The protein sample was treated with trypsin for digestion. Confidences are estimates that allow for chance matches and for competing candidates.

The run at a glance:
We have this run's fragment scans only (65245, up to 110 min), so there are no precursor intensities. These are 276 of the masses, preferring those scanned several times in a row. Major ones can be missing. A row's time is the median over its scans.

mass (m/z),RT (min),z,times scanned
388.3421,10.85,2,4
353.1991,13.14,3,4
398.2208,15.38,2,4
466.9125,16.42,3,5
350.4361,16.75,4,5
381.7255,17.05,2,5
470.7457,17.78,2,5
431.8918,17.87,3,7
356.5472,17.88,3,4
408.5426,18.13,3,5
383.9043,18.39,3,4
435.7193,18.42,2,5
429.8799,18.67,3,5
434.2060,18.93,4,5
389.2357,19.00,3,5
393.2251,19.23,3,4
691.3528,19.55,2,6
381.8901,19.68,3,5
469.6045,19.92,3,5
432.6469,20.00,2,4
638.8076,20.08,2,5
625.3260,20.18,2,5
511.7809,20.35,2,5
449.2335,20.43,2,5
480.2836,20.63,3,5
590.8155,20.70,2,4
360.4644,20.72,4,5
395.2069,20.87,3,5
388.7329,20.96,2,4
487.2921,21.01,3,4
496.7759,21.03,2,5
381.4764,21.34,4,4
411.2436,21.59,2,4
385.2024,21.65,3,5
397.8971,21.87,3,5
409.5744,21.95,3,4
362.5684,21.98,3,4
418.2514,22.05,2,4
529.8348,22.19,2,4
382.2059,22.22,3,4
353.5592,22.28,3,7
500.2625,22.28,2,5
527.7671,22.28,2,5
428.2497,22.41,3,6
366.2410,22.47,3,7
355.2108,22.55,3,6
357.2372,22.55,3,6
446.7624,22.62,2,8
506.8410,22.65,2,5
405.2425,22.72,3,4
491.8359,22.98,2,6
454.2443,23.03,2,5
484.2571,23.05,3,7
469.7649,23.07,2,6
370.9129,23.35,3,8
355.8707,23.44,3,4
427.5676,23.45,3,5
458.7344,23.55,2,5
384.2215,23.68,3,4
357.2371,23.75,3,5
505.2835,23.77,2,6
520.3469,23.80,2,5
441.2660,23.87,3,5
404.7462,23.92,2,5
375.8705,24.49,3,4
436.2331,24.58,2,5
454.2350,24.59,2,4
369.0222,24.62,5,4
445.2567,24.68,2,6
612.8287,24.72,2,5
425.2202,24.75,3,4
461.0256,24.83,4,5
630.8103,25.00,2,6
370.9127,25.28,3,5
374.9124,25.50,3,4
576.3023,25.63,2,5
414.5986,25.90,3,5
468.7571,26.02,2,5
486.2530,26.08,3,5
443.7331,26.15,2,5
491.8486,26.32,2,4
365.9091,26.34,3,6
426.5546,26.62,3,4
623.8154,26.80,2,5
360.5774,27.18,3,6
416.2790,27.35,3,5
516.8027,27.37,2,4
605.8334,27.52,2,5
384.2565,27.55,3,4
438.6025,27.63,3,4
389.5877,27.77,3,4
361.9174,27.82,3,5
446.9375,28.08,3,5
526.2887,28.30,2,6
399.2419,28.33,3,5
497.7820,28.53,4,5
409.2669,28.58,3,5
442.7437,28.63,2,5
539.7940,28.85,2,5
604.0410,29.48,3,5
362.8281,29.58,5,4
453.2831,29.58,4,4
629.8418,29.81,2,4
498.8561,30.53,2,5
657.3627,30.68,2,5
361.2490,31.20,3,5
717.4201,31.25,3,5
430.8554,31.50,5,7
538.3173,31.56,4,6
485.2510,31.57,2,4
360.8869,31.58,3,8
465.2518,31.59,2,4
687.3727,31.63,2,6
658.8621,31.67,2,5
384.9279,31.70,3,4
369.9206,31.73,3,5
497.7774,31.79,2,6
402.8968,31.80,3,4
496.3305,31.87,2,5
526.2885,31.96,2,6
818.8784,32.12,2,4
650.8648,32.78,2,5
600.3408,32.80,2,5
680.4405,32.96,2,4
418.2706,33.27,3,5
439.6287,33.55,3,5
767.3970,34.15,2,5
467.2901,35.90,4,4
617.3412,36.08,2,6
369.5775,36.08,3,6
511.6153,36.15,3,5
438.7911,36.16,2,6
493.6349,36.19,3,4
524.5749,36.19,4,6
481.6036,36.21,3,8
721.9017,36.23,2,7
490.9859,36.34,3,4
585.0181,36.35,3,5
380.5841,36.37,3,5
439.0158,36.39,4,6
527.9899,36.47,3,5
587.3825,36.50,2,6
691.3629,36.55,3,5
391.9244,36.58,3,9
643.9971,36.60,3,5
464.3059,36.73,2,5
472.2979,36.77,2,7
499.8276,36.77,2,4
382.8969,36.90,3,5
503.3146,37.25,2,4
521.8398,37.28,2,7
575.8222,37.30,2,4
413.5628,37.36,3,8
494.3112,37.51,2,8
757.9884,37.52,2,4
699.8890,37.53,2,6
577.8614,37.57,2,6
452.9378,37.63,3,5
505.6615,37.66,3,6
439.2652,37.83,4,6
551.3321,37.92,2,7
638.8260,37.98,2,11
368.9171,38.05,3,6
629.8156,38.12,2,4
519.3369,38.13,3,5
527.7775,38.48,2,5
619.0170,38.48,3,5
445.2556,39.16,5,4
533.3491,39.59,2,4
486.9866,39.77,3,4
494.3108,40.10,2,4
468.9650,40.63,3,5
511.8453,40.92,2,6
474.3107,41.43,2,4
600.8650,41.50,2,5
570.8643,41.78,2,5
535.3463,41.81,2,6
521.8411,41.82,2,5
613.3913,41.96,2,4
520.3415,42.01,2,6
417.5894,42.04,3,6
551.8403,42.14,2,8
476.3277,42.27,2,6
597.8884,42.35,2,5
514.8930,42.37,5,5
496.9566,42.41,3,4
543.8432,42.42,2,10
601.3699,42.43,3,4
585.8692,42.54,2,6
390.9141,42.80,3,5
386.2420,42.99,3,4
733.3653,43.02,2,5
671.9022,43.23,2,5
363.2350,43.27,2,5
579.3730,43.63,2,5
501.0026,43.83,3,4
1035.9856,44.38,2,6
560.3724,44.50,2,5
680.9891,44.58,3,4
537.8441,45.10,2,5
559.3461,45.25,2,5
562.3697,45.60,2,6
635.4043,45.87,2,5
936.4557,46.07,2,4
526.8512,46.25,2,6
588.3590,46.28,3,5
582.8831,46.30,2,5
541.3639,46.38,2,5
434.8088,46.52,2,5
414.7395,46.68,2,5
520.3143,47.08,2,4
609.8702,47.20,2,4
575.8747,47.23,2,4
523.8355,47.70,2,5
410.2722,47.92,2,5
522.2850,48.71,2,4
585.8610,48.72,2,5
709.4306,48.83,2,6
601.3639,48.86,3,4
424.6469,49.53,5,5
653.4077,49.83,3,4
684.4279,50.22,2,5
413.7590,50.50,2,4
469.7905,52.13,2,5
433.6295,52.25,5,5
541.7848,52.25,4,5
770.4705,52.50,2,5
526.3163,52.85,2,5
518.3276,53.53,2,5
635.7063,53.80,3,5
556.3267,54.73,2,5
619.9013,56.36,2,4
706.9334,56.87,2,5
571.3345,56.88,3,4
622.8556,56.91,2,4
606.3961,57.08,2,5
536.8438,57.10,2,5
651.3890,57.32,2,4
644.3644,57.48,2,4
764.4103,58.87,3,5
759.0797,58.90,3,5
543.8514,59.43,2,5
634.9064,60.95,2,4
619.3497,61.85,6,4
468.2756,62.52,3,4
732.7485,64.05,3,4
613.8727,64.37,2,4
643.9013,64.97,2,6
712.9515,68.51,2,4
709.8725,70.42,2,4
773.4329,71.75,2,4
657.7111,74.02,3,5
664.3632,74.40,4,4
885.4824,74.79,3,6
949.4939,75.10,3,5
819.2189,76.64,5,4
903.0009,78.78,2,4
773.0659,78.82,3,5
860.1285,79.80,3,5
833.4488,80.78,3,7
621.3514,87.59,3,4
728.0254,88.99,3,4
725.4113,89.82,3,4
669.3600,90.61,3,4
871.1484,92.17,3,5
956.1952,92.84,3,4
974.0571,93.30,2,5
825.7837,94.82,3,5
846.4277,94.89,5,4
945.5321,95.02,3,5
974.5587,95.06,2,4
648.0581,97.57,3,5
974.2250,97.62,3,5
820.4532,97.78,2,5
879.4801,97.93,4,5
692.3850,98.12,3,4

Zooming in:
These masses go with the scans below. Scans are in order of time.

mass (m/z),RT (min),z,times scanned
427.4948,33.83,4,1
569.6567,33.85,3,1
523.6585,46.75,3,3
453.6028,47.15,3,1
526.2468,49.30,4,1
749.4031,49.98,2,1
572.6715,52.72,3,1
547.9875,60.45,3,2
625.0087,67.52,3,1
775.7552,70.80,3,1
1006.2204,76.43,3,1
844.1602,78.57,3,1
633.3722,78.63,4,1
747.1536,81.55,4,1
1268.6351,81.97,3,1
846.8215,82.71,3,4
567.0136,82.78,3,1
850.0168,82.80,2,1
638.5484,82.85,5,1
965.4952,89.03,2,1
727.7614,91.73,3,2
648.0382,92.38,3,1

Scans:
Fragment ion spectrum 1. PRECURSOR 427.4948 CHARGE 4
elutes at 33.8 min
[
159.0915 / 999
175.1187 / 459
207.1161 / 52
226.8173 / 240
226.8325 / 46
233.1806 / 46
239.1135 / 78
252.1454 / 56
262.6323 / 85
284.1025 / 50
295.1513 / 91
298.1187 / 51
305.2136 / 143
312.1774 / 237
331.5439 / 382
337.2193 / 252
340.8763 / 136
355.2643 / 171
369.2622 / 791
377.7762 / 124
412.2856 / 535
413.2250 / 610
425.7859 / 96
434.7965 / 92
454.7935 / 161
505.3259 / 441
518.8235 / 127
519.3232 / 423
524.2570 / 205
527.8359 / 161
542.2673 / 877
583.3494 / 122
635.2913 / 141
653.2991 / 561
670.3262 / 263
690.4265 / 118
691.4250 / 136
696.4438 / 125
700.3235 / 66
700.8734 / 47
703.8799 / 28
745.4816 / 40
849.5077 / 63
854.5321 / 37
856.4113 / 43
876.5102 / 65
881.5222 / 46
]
Candidates:
* (tmtpro)-K(tmtpro)NWQETHR (99%)
Labelled peaks: 175.1187 y(1) | 312.1774 y(2) | 413.2250 y(3) | 207.1161 y(3)++ | 542.2673 y(4) | 670.3262 y(5) | 856.4113 y(6) | 369.2622 b(1)++ | 519.3232 b(3)++ | 583.3494 b(4)++ | 295.1513 y(2)-NH3 | 524.2570 y(4)-H2O | 262.6323 y(4)-H2O++ | 653.2991 y(5)-NH3 | 239.1135 internal TH | 159.0915 Imm-W | 305.2136 intact tag

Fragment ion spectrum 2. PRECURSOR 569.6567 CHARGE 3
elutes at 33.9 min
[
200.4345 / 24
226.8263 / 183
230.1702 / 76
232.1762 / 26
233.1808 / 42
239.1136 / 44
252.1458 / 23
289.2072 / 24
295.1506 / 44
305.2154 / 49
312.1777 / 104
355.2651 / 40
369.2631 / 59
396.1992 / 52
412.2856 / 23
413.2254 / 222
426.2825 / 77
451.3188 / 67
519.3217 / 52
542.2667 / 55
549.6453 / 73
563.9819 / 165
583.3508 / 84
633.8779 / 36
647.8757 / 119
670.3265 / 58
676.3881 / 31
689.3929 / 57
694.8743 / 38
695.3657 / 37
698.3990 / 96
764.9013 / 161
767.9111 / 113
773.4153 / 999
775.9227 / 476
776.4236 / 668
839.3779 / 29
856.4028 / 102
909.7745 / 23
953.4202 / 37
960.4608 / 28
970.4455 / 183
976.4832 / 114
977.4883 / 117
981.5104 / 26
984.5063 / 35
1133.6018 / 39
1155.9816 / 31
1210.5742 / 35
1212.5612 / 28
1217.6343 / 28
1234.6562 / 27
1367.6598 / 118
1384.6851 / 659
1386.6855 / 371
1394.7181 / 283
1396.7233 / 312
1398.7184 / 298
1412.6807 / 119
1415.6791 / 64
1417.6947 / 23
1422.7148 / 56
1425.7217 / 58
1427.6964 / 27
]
Same neutral mass as scan 1, at another charge and at about the same time. The peaks in common include scan 1's b(1)++, b(3)++, b(4)++, y(2), y(3), y(4), y(5) and y(6).
Candidates:
* (tmtpro)-K(tmtpro)NWQETHR (99%)
Labelled peaks: 312.1777 y(2) | 413.2254 y(3) | 542.2667 y(4) | 670.3265 y(5) | 856.4028 y(6) | 970.4455 y(7) | 369.2631 b(1)++ | 426.2825 b(2)++ | 519.3217 b(3)++ | 583.3508 b(4)++ | 647.8757 b(5)++ | 698.3990 b(6)++ | 295.1506 y(2)-NH3 | 396.1992 y(3)-NH3 | 839.3779 y(6)-NH3 | 953.4202 y(7)-NH3 | 689.3929 b(6)-H2O++ | 563.9819 prec-NH3+++ | 305.2154 intact tag

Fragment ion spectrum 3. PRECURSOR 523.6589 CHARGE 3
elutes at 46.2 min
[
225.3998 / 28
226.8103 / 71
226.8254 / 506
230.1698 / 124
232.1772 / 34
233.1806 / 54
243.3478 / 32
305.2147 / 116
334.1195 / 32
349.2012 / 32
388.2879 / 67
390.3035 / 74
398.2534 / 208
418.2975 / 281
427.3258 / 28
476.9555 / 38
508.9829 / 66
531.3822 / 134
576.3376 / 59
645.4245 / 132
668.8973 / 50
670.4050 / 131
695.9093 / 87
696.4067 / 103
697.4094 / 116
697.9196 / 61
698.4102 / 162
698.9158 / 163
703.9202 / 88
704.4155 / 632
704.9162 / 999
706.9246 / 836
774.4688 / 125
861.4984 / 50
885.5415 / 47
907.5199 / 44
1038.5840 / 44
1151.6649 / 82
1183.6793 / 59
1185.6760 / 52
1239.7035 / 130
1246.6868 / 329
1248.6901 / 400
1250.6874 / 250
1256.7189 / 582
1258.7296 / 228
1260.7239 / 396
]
Candidates:
* (tmtpro)-LINESTK(tmtpro)R (99%)
Labelled peaks: 398.2534 y(4)++ | 1038.5840 y(6) | 1151.6649 y(7) | 576.3376 y(7)++ | 418.2975 b(1) | 531.3822 b(2) | 645.4245 b(3) | 774.4688 b(4) | 861.4984 b(5) | 907.5199 y(5)-NH3 | 390.3035 a(1) | 305.2147 intact tag

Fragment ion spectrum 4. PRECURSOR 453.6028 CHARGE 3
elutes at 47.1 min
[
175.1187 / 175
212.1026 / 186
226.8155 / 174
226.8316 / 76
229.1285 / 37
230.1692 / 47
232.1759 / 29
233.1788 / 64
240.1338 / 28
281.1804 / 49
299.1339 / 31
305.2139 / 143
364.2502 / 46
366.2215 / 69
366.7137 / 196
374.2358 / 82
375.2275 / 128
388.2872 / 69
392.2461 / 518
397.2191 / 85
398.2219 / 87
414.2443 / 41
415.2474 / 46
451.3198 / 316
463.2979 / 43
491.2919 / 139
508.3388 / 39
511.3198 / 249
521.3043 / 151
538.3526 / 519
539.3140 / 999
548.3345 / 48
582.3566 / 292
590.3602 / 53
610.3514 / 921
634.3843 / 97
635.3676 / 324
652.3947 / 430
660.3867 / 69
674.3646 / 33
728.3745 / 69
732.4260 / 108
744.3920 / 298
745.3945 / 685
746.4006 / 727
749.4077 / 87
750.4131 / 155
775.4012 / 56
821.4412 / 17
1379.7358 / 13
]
Candidates:
* (tmtpro)-SFAPNSK(tmtpro) (99%)
Labelled peaks: 451.3198 y(1) | 538.3526 y(2) | 652.3947 y(3) | 375.2275 y(4)++ | 392.2461 b(1) | 539.3140 b(2) | 610.3514 b(3) | 821.4412 b(5) | 634.3843 y(3)-H2O | 635.3676 y(3)-NH3 | 732.4260 y(4)-NH3 | 366.2215 y(4)-H2O++ | 366.7137 y(4)-NH3++ | 521.3043 b(2)-H2O | 364.2502 a(1) | 511.3198 a(2) | 582.3566 a(3) | 212.1026 internal PN | 299.1339 internal PNS | 305.2139 intact tag

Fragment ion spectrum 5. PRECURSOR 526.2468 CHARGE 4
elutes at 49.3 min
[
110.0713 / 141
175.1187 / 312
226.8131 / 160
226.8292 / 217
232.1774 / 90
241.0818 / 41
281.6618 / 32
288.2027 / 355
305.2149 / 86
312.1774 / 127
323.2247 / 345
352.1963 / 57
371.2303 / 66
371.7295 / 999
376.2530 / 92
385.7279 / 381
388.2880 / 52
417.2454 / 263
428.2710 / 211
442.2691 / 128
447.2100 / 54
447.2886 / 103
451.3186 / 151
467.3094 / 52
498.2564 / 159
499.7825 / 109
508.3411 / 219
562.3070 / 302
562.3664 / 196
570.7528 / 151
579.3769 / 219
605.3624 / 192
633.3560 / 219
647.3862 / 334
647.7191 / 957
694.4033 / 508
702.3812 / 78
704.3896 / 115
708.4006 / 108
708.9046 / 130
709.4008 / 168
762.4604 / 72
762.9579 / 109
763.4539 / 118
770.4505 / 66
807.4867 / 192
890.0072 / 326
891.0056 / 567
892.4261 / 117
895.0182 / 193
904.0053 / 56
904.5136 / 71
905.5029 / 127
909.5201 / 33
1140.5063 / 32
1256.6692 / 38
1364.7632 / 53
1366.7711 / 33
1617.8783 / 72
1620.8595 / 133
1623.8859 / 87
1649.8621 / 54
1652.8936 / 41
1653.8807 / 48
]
Candidates:
* (tmtpro)-AADAAEEGGDEFHWHR (99%)
Labelled peaks: 175.1187 y(1) | 312.1774 y(2) | 498.2564 y(3) | 1140.5063 y(9) | 570.7528 y(9)++ | 376.2530 b(1) | 447.2886 b(2) | 633.3560 b(4) | 704.3896 b(5) | 447.2100 y(6)-H2O++ | 110.0713 Imm-H | 305.2149 intact tag

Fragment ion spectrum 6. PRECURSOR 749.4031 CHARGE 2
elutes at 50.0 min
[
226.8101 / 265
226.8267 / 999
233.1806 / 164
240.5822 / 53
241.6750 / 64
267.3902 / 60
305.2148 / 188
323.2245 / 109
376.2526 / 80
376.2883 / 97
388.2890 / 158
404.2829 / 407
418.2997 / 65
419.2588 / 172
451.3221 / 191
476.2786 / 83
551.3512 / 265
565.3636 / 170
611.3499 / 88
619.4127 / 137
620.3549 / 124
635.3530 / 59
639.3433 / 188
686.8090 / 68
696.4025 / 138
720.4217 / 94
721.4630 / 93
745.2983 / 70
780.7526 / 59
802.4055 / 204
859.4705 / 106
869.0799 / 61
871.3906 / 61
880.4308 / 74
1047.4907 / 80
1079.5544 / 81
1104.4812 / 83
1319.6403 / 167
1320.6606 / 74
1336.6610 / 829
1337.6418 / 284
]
Candidates:
* (tmtpro)-NGYYMNK(tmtpro) (99%)
Labelled peaks: 451.3221 y(1) | 565.3636 y(2) | 696.4025 y(3) | 859.4705 y(4) | 1079.5544 y(6) | 419.2588 b(1) | 476.2786 b(2) | 639.3433 b(3) | 802.4055 b(4) | 1047.4907 b(6) | 611.3499 a(3) | 305.2148 intact tag

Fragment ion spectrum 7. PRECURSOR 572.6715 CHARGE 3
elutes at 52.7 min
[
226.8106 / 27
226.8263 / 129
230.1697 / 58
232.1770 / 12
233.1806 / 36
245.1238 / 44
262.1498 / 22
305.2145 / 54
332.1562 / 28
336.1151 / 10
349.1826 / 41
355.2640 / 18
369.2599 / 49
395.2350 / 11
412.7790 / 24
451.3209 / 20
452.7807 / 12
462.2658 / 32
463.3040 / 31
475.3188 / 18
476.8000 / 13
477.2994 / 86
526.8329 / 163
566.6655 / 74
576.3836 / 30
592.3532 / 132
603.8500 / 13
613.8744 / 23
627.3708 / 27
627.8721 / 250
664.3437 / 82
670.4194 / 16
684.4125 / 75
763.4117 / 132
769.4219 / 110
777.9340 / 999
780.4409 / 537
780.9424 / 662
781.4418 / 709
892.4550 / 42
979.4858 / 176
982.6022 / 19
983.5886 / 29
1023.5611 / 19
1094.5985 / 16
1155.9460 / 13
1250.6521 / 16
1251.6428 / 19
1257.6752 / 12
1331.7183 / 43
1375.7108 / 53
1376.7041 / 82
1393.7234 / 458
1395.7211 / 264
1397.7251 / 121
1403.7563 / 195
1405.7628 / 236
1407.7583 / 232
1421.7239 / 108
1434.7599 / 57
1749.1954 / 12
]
Candidates:
* (tmtpro)-K(tmtpro)SEVMALSSR (99%)
Labelled peaks: 262.1498 y(2) | 349.1826 y(3) | 462.2658 y(4) | 664.3437 y(6) | 763.4117 y(7) | 892.4550 y(8) | 979.4858 y(9) | 369.2599 b(1)++ | 412.7790 b(2)++ | 477.2994 b(3)++ | 526.8329 b(4)++ | 592.3532 b(5)++ | 627.8721 b(6)++ | 684.4125 b(7)++ | 245.1238 y(2)-NH3 | 332.1562 y(3)-NH3 | 566.6655 prec-H2O+++ | 305.2145 intact tag

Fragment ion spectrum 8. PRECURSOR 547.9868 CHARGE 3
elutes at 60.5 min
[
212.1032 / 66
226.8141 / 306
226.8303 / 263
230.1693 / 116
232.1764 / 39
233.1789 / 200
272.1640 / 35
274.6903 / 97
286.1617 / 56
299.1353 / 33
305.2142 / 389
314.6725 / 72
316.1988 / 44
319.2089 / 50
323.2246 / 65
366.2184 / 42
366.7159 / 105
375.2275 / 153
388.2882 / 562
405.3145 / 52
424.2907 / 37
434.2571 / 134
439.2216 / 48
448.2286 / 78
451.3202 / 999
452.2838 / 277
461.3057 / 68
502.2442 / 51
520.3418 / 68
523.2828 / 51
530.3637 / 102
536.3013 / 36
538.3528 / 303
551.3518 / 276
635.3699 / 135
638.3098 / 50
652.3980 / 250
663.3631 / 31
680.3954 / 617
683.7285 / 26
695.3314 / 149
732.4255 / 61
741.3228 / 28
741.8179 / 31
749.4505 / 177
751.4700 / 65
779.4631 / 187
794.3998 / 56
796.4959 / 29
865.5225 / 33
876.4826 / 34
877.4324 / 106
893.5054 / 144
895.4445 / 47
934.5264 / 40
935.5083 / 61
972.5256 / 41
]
Candidates:
* (tmtpro)-FVEVNPNSK(tmtpro) (99%)
Labelled peaks: 451.3202 y(1) | 538.3528 y(2) | 652.3980 y(3) | 749.4505 y(4) | 375.2275 y(4)++ | 452.2838 b(1) | 551.3518 b(2) | 680.3954 b(3) | 779.4631 b(4) | 893.5054 b(5) | 520.3418 y(2)-H2O | 635.3699 y(3)-NH3 | 732.4255 y(4)-NH3 | 366.2184 y(4)-H2O++ | 366.7159 y(4)-NH3++ | 876.4826 b(5)-NH3 | 424.2907 a(1) | 751.4700 a(4) | 212.1032 internal NP | 299.1353 internal PNS | 305.2142 intact tag

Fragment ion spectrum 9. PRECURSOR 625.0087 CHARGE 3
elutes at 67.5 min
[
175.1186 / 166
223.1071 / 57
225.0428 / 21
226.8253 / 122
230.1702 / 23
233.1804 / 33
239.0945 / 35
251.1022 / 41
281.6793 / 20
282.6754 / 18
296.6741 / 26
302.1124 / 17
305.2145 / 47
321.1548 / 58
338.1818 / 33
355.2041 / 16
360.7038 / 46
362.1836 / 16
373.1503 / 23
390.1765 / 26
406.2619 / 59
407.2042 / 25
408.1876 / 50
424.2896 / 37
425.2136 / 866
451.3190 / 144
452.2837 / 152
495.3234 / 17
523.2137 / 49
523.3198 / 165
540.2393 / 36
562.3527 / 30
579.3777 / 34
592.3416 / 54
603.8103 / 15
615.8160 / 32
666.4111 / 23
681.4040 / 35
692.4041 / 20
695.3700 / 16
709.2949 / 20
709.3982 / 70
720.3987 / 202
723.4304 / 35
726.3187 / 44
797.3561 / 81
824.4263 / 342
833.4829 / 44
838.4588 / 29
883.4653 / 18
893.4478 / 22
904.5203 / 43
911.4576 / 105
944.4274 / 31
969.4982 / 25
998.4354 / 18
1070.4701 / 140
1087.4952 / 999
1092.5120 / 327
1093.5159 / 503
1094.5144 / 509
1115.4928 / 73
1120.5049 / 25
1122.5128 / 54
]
Candidates:
* (tmtpro)-TWQIAMDGSQK(tmtpro) (90%)
Labelled peaks: 451.3190 y(1) | 579.3777 y(2) | 666.4111 y(3) | 723.4304 y(4) | 838.4588 y(5) | 969.4982 y(6) | 406.2619 b(1) | 592.3416 b(2) | 720.3987 b(3) | 833.4829 b(4) | 904.5203 b(5) | 562.3527 y(2)-NH3 | 281.6793 y(2)-NH3++ | 692.4041 a(3) | 305.2145 intact tag
Probably co-isolated: (tmtpro)-FAWDSYR, charge 2, m/z 624.82; its peaks: 175.1186 y(1) | 338.1818 y(2) | 425.2136 y(3) | 523.3198 b(2) | 540.2393 y(4) | 709.3982 b(3) | 726.3187 y(5) | 797.3561 y(6) | 824.4263 b(4) | 911.4576 b(5)

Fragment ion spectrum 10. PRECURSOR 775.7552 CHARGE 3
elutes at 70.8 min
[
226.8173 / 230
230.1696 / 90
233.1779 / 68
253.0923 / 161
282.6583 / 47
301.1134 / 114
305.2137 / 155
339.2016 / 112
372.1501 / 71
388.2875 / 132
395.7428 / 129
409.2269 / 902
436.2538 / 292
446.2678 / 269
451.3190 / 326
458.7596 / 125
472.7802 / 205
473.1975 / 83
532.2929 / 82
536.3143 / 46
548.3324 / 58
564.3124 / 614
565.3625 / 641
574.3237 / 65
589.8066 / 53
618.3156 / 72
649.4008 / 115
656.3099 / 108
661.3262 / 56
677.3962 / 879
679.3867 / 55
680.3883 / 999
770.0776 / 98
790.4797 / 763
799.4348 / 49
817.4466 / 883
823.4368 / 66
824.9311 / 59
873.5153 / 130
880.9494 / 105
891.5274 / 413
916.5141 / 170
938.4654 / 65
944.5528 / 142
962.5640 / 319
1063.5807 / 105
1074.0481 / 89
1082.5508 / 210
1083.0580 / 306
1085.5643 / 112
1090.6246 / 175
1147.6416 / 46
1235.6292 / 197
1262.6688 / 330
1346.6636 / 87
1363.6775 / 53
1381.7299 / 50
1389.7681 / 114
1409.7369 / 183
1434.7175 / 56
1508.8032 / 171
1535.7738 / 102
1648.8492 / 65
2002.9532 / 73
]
Candidates:
* (tmtpro)-MQILTAQGDFVHDNK(tmtpro) (99%)
Labelled peaks: 451.3190 y(1) | 565.3625 y(2) | 680.3883 y(3) | 817.4466 y(4) | 409.2269 y(4)++ | 916.5141 y(5) | 458.7596 y(5)++ | 1063.5807 y(6) | 532.2929 y(6)++ | 589.8066 y(7)++ | 1235.6292 y(8) | 618.3156 y(8)++ | 1363.6775 y(9) | 1434.7175 y(10) | 1535.7738 y(11) | 1648.8492 y(12) | 824.9311 y(12)++ | 436.2538 b(1) | 564.3124 b(2) | 677.3962 b(3) | 790.4797 b(4) | 891.5274 b(5) | 962.5640 b(6) | 1090.6246 b(7) | 1147.6416 b(8) | 1262.6688 b(9) | 1409.7369 b(10) | 1508.8032 b(11) | 823.4368 b(12)++ | 880.9494 b(13)++ | 548.3324 y(2)-NH3 | 799.4348 y(4)-H2O | 1346.6636 y(9)-NH3 | 873.5153 b(5)-H2O | 944.5528 b(6)-H2O | 536.3143 a(2) | 649.4008 a(3) | 770.0776 prec-NH3+++ | 253.0923 internal HD | 301.1134 internal QGD | 372.1501 internal AQGD | 305.2137 intact tag

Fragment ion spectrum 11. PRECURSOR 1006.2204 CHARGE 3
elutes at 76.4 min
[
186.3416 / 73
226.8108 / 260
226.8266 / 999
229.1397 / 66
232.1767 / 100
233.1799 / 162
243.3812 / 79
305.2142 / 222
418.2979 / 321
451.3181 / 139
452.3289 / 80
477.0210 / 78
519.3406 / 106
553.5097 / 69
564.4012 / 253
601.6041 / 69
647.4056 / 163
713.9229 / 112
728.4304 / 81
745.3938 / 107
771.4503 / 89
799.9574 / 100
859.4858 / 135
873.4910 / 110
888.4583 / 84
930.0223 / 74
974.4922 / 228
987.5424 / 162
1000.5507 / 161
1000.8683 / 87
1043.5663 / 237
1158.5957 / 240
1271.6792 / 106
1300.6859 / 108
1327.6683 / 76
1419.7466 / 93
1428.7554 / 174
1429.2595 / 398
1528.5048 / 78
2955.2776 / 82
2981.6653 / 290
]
Candidates:
* (tmtpro)-ITQPDK(tmtpro)YSGFLN(deam)NYSDLK(tmtpro) (99%)
Labelled peaks: 451.3181 y(1) | 564.4012 y(2) | 1043.5663 y(6) | 1158.5957 y(7) | 1271.6792 y(8) | 418.2979 b(1) | 519.3406 b(2) | 647.4056 b(3) | 859.4858 b(5) | 771.4503 b(8)++ | 799.9574 b(9)++ | 873.4910 b(10)++ | 930.0223 b(11)++ | 987.5424 b(12)++ | 1000.5507 prec-NH3+++ | 305.2142 intact tag

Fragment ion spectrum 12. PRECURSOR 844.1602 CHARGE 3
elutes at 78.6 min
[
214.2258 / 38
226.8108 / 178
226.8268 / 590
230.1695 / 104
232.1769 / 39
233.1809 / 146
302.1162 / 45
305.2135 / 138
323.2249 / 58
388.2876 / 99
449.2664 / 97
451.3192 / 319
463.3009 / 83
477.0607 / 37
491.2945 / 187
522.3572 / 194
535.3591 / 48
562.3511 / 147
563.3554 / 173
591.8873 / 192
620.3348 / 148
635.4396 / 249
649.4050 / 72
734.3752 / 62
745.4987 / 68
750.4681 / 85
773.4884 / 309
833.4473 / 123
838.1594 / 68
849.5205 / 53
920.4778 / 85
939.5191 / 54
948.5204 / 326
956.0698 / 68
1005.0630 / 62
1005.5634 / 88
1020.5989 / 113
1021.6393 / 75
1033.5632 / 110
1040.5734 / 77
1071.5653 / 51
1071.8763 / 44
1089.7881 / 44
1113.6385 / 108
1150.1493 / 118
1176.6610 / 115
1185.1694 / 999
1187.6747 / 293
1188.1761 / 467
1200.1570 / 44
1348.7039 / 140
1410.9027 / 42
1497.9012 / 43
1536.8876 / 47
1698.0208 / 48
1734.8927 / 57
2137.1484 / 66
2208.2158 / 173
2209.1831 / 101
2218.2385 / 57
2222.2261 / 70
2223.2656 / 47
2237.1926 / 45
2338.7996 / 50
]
Candidates:
* (tmtpro)-WQ(deam)GGVSLSLDK(tmtpro)DIAK(tmtpro) (99%)
Labelled peaks: 451.3192 y(1) | 522.3572 y(2) | 635.4396 y(3) | 750.4681 y(4) | 591.8873 y(5)++ | 649.4050 y(6)++ | 1497.9012 y(8) | 1698.0208 y(10) | 849.5205 y(10)++ | 956.0698 y(13)++ | 1020.5989 y(14)++ | 491.2945 b(1) | 620.3348 b(2) | 734.3752 b(4) | 833.4473 b(5) | 920.4778 b(6) | 1033.5632 b(7) | 1348.7039 b(10) | 948.5204 b(12)++ | 1005.0630 b(13)++ | 1040.5734 b(14)++ | 939.5191 b(12)-H2O++ | 463.3009 a(1) | 1005.5634 a(7) | 838.1594 prec-H2O+++ | 305.2135 intact tag

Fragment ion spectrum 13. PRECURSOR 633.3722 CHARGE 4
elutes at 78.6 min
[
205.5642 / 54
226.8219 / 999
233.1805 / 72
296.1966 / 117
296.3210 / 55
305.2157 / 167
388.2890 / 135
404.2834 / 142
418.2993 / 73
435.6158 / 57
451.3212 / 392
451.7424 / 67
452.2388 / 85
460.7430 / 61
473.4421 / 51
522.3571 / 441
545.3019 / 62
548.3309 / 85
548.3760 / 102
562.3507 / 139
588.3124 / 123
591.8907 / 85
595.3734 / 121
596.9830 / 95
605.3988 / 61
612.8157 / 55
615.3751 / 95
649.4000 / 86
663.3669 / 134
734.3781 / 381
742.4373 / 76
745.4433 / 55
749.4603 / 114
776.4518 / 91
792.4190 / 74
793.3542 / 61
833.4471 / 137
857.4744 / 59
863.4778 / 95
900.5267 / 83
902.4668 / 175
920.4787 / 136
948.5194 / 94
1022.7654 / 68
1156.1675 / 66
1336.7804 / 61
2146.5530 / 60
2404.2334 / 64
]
Same neutral mass as scan 12, in a different charge state and at about the same time. Shared peaks include that scan's b(4), b(5), b(6), b(12)++, y(1), y(2), y(5)++ and y(6)++.
Candidates:
* (tmtpro)-WQ(deam)GGVSLSLDK(tmtpro)DIAK(tmtpro) (95%)
Labelled peaks: 451.3212 y(1) | 522.3571 y(2) | 591.8907 y(5)++ | 649.4000 y(6)++ | 749.4603 y(8)++ | 734.3781 b(4) | 833.4471 b(5) | 920.4787 b(6) | 948.5194 b(12)++ | 902.4668 b(6)-H2O | 663.3669 internal DK(tmtpro)D | 776.4518 internal LDK(tmtpro)D | 305.2157 intact tag

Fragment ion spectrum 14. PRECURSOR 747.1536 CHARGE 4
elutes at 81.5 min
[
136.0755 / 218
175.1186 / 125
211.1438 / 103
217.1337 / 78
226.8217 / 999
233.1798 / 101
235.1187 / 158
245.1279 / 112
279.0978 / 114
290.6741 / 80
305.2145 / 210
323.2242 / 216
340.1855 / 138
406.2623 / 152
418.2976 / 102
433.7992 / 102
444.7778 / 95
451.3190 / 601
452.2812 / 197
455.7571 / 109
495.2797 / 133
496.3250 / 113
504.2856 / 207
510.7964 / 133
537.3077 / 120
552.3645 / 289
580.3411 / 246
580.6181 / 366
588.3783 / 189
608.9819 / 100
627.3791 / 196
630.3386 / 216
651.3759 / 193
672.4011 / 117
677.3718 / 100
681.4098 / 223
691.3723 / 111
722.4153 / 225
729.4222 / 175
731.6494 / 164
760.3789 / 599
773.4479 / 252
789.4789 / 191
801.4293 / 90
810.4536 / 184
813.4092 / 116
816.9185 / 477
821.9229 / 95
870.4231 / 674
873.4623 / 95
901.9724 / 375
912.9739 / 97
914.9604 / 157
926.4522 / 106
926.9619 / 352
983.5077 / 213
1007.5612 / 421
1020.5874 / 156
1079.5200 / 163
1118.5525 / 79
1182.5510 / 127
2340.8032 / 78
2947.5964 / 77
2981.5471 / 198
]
Candidates:
* (tmtpro)-TPWLFTHGHQDDILPLEETK(tmtpro) (90%)
Labelled peaks: 451.3190 y(1) | 552.3645 y(2) | 681.4098 y(3) | 810.4536 y(4) | 1020.5874 y(6) | 510.7964 y(6)++ | 406.2623 b(1) | 691.3723 b(9)++ | 870.4231 b(12)++ | 580.6181 b(12)+++ | 926.9619 b(13)++ | 983.5077 b(14)++ | 340.1855 internal PLE | 305.2145 intact tag

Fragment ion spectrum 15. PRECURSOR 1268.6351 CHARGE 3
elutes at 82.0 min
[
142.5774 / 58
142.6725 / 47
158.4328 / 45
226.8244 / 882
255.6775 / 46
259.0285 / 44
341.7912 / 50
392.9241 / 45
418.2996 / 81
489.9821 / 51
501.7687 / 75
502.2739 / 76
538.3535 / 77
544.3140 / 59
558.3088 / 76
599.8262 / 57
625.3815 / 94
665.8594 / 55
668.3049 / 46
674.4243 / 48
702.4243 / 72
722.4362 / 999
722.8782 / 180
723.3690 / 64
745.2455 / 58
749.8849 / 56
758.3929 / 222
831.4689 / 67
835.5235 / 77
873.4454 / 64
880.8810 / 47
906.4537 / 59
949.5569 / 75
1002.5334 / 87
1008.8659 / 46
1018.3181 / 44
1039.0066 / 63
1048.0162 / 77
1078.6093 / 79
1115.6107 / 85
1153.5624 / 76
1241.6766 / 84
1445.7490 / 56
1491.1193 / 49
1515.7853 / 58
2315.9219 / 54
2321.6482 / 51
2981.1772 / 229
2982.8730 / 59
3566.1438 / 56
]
Candidates:
* (tmtpro)-IFHENGITNNAFTTNDYTGFYENLPSSK(tmtpro) selected as M+1 (95%)
Labelled peaks: 538.3535 y(2) | 625.3815 y(3) | 722.4362 y(4) | 835.5235 y(5) | 949.5569 y(6) | 1078.6093 y(7) | 1241.6766 y(8) | 1445.7490 y(10) | 723.3690 y(10)++ | 418.2996 b(1) | 702.4243 b(3) | 831.4689 b(4) | 1002.5334 b(6) | 501.7687 b(6)++ | 1115.6107 b(7) | 558.3088 b(7)++ | 665.8594 b(9)++ | 722.8782 b(10)++ | 1515.7853 b(11) | 758.3929 b(11)++ | 599.8262 b(8)-H2O++ | 749.8849 b(11)-NH3++ | 873.4454 b(13)-H2O++ | 1039.0066 b(16)-NH3++ | 674.4243 a(3) | 502.2739 b(6)++ 13C

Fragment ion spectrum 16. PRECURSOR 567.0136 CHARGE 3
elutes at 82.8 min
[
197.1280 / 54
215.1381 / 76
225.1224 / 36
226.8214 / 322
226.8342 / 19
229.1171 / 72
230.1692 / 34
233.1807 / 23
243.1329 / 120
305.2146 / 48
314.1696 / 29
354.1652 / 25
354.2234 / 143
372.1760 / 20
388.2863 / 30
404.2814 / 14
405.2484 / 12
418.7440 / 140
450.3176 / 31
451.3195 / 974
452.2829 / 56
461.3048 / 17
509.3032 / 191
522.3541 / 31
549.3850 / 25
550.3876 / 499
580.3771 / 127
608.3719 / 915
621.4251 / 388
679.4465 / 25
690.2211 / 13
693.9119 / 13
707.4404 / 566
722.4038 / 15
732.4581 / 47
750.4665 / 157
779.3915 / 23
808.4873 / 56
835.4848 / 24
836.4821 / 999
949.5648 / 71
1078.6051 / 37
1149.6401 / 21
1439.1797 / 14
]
Candidates:
* (tmtpro)-FGVVELEAVK(tmtpro) (99%)
Labelled peaks: 451.3195 y(1) | 550.3876 y(2) | 621.4251 y(3) | 750.4665 y(4) | 452.2829 b(1) | 509.3032 b(2) | 608.3719 b(3) | 707.4404 b(4) | 836.4821 b(5) | 949.5648 b(6) | 1078.6051 b(7) | 1149.6401 b(8) | 732.4581 y(4)-H2O | 580.3771 a(3) | 679.4465 a(4) | 808.4873 a(5) | 215.1381 internal EL-CO | 225.1224 internal EL-H2O | 229.1171 internal VE | 243.1329 internal EL | 314.1696 internal LEA | 354.1652 internal ELE-H2O | 372.1760 internal ELE | 305.2146 intact tag

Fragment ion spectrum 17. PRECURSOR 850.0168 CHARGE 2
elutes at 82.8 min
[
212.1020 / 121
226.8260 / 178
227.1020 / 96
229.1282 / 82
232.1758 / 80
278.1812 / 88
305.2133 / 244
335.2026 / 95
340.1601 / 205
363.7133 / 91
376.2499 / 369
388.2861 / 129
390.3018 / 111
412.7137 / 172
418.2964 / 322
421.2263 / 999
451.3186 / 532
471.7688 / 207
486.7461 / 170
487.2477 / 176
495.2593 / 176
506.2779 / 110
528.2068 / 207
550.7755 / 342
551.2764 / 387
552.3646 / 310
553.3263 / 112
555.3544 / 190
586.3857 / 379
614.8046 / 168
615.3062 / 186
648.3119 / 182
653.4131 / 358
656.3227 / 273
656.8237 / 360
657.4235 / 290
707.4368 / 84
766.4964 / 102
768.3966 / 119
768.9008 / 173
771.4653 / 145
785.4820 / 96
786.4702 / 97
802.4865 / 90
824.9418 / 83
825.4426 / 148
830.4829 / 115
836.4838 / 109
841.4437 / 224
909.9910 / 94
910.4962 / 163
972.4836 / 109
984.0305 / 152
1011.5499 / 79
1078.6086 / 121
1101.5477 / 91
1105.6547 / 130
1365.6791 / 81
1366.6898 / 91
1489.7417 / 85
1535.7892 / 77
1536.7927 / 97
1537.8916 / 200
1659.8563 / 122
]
Same neutral mass as scan 16, at another charge and at about the same time. Shared peaks include scan 16's b(4), b(5), b(7) and y(1).
Candidates:
* (tmtpro)-FGVVELEAVK(tmtpro) (90%)
Labelled peaks: 451.3186 y(1) | 707.4368 b(4) | 836.4838 b(5) | 1078.6086 b(7) | 305.2133 intact tag

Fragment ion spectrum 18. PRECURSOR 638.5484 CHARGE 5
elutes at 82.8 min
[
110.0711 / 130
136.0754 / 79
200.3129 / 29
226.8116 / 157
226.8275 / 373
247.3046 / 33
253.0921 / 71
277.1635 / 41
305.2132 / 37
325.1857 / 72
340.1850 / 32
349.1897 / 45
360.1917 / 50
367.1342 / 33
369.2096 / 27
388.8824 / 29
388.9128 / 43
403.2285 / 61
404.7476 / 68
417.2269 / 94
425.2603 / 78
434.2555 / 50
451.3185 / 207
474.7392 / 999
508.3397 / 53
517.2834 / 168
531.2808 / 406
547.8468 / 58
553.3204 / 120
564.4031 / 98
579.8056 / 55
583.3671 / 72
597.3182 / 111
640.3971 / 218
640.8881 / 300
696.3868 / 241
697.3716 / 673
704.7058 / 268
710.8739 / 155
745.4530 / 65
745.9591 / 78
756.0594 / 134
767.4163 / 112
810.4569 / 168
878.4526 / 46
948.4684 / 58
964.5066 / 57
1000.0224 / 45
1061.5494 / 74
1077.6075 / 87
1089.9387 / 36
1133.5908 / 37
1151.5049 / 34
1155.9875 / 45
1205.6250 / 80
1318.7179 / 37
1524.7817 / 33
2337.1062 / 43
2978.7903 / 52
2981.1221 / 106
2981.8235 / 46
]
Candidates:
* (tmtpro)-EYVHDIPVYLIVHDNPGLLGSGAHLR (99%)
Labelled peaks: 425.2603 y(3) | 553.3204 y(5) | 277.1635 y(5)++ | 697.3716 y(7) | 349.1897 y(7)++ | 810.4569 y(8) | 1077.6075 y(11) | 434.2555 b(1) | 597.3182 b(2) | 696.3868 b(3) | 417.2269 b(4)++ | 948.4684 b(5) | 474.7392 b(5)++ | 1061.5494 b(6) | 531.2808 b(6)++ | 579.8056 b(7)++ | 710.8739 b(9)++ | 767.4163 b(10)++ | 704.7058 b(15)+++ | 1133.5908 b(17)++ | 756.0594 b(17)+++ | 340.1850 y(7)-H2O++ | 1524.7817 y(15)-H2O | 253.0921 internal HD | 360.1917 internal PVY | 367.1342 internal HDN | 110.0711 Imm-H | 136.0754 Imm-Y | 305.2132 intact tag

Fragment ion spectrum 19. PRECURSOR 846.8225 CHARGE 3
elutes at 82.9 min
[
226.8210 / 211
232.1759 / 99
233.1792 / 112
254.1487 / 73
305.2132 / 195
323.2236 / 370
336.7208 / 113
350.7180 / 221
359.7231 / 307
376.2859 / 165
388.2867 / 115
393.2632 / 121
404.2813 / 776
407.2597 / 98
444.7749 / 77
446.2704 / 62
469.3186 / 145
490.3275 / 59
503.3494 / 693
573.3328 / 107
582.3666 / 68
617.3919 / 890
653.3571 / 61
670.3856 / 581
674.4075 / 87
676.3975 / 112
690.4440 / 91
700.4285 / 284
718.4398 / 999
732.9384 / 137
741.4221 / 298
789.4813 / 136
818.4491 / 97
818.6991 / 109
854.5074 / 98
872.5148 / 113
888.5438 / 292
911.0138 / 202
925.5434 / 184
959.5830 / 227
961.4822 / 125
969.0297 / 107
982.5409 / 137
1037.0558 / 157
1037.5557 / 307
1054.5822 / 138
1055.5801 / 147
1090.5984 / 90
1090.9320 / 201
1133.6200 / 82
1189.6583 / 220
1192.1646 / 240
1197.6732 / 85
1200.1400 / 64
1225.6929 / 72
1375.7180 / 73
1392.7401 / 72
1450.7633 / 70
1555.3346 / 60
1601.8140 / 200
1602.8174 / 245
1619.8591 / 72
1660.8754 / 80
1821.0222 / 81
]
Candidates:
* (tmtpro)-SLK(tmtpro)PEGMLILGESESLAR (90%)
Labelled peaks: 446.2704 y(4) | 961.4822 y(9) | 1375.7180 y(13) | 1601.8140 y(15) | 469.3186 b(3)++ | 582.3666 b(5)++ | 676.3975 b(7)++ | 732.9384 b(8)++ | 789.4813 b(9)++ | 1090.5984 b(15)++ | 305.2132 intact tag | 1602.8174 y(15) 13C

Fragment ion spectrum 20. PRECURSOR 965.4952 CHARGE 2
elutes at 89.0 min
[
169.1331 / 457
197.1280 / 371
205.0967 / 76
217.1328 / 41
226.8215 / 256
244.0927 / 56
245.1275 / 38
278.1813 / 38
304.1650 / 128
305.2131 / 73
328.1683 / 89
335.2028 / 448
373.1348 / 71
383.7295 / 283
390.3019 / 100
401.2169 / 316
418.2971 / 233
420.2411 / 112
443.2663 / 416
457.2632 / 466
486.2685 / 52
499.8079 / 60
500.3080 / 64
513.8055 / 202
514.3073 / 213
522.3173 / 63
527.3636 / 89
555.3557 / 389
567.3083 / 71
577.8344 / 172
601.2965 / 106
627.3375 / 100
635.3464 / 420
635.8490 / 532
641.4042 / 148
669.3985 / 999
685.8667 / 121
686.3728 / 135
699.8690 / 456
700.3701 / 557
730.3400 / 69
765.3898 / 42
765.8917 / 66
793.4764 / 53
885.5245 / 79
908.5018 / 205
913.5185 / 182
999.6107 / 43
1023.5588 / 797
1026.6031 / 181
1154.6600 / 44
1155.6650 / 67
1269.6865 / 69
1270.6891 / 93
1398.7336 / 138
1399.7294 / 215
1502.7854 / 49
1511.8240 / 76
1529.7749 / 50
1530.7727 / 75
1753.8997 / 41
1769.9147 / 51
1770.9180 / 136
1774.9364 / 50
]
Candidates:
* (tmtpro)-LHNPFLQDEMPVW (99%)
Labelled peaks: 205.0967 y(1) | 304.1650 y(2) | 401.2169 y(3) | 418.2971 b(1) | 555.3557 b(2) | 669.3985 b(3) | 913.5185 b(5) | 1026.6031 b(6) | 513.8055 b(6)++ | 1154.6600 b(7) | 577.8344 b(7)++ | 1269.6865 b(8) | 635.3464 b(8)++ | 1398.7336 b(9) | 699.8690 b(9)++ | 1529.7749 b(10) | 765.3898 b(10)++ | 390.3019 a(1) | 527.3636 a(2) | 641.4042 a(3) | 885.5245 a(5) | 328.1683 internal MPV | 373.1348 internal QDE | 486.2685 internal PFLQ | 601.2965 internal PFLQD | 730.3400 internal PFLQDE | 305.2131 intact tag | 514.3073 b(6)++ 13C | 635.8490 b(8)++ 13C | 700.3701 b(9)++ 13C | 765.8917 b(10)++ 13C | 1270.6891 b(8) 13C | 1399.7294 b(9) 13C | 1530.7727 b(10) 13C

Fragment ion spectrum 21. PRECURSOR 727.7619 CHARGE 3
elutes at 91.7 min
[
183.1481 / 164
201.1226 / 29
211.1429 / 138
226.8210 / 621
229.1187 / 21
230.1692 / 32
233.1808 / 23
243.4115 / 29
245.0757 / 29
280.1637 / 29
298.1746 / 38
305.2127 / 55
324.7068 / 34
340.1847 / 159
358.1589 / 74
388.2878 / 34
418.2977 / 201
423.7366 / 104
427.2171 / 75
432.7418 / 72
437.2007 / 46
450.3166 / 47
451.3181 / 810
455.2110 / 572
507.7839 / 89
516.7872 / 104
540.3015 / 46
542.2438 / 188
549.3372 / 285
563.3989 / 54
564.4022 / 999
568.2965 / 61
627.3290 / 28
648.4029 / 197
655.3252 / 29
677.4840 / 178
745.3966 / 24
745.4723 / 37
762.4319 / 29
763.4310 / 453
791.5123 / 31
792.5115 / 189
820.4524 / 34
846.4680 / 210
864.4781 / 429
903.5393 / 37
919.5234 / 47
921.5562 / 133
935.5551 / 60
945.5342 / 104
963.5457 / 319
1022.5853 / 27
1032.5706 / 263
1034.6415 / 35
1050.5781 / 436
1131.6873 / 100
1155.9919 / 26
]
Candidates:
* (tmtpro)-IMVDTVSPLEDILK(tmtpro) (65%)
* (tmtpro)-IMVDTVSPLEDLLK(tmtpro) (35%)
Labelled peaks (best match): 451.3181 y(1) | 564.4022 y(2) | 677.4840 y(3) | 792.5115 y(4) | 921.5562 y(5) | 1034.6415 y(6) | 1131.6873 y(7) | 418.2977 b(1) | 549.3372 b(2) | 648.4029 b(3) | 763.4310 b(4) | 864.4781 b(5) | 963.5457 b(6) | 1050.5781 b(7) | 903.5393 y(5)-H2O | 846.4680 b(5)-H2O | 945.5342 b(6)-H2O | 1032.5706 b(7)-H2O | 935.5551 a(6) | 1022.5853 a(7) | 183.1481 internal PL-CO | 201.1226 internal TV | 211.1429 internal PL | 229.1187 internal DI | 245.0757 internal ED | 280.1637 internal SPL-H2O | 298.1746 internal SPL | 340.1847 internal PLE | 358.1589 internal LED | 427.2171 internal SPLE | 455.2110 internal PLED | 568.2965 internal PLEDI | 305.2127 intact tag

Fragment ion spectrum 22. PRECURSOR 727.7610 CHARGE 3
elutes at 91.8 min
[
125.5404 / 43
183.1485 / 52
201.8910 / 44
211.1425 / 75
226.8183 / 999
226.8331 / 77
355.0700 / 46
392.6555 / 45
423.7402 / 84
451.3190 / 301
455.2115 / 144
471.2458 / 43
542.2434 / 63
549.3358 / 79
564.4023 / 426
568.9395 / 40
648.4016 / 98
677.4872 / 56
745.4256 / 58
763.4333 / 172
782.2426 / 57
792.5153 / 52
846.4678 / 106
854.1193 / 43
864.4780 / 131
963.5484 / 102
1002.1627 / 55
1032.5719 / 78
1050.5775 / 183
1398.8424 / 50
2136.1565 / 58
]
Candidates:
* (tmtpro)-IMVDTVSPLEDILK(tmtpro) (65%)
* (tmtpro)-IMVDTVSPLEDLLK(tmtpro) (35%)
Labelled peaks (best match): 451.3190 y(1) | 564.4023 y(2) | 677.4872 y(3) | 792.5153 y(4) | 549.3358 b(2) | 648.4016 b(3) | 763.4333 b(4) | 864.4780 b(5) | 963.5484 b(6) | 1050.5775 b(7) | 745.4256 b(4)-H2O | 846.4678 b(5)-H2O | 1032.5719 b(7)-H2O | 183.1485 internal PL-CO | 211.1425 internal PL | 455.2115 internal PLED | 471.2458 internal LEDI

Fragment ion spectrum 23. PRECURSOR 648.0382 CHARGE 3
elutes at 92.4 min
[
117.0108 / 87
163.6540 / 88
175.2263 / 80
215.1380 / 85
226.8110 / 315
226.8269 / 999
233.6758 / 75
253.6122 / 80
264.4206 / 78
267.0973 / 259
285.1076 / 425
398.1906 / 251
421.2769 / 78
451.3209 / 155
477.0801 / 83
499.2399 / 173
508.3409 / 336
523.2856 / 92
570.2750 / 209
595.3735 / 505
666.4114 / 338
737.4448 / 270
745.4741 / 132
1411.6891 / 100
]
Candidates: no confident match

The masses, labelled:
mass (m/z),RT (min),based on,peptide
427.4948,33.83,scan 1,(tmtpro)-K(tmtpro)NWQETHR
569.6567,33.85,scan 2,(tmtpro)-K(tmtpro)NWQETHR
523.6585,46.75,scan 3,(tmtpro)-LINESTK(tmtpro)R
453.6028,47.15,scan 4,(tmtpro)-SFAPNSK(tmtpro)
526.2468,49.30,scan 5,(tmtpro)-AADAAEEGGDEFHWHR
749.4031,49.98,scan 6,(tmtpro)-NGYYMNK(tmtpro)
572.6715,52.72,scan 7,(tmtpro)-K(tmtpro)SEVMALSSR
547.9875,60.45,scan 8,(tmtpro)-FVEVNPNSK(tmtpro)
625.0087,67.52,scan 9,(tmtpro)-TWQIAMDGSQK(tmtpro)
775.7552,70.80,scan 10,(tmtpro)-MQILTAQGDFVHDNK(tmtpro)
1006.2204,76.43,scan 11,(tmtpro)-ITQPDK(tmtpro)YSGFLN(deam)NYSDLK(tmtpro)
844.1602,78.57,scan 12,(tmtpro)-WQ(deam)GGVSLSLDK(tmtpro)DIAK(tmtpro)
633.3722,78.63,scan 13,(tmtpro)-WQ(deam)GGVSLSLDK(tmtpro)DIAK(tmtpro)
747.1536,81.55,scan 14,(tmtpro)-TPWLFTHGHQDDILPLEETK(tmtpro)
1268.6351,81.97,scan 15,(tmtpro)-IFHENGITNNAFTTNDYTGFYENLPSSK(tmtpro) selected as M+1
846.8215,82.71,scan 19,(tmtpro)-SLK(tmtpro)PEGMLILGESESLAR
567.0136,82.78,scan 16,(tmtpro)-FGVVELEAVK(tmtpro)
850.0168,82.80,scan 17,(tmtpro)-FGVVELEAVK(tmtpro)
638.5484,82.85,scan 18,(tmtpro)-EYVHDIPVYLIVHDNPGLLGSGAHLR
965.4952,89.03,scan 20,(tmtpro)-LHNPFLQDEMPVW
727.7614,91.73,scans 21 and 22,(tmtpro)-IMVDTVSPLEDILK(tmtpro) (I or L uncertain)
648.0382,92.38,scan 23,unknown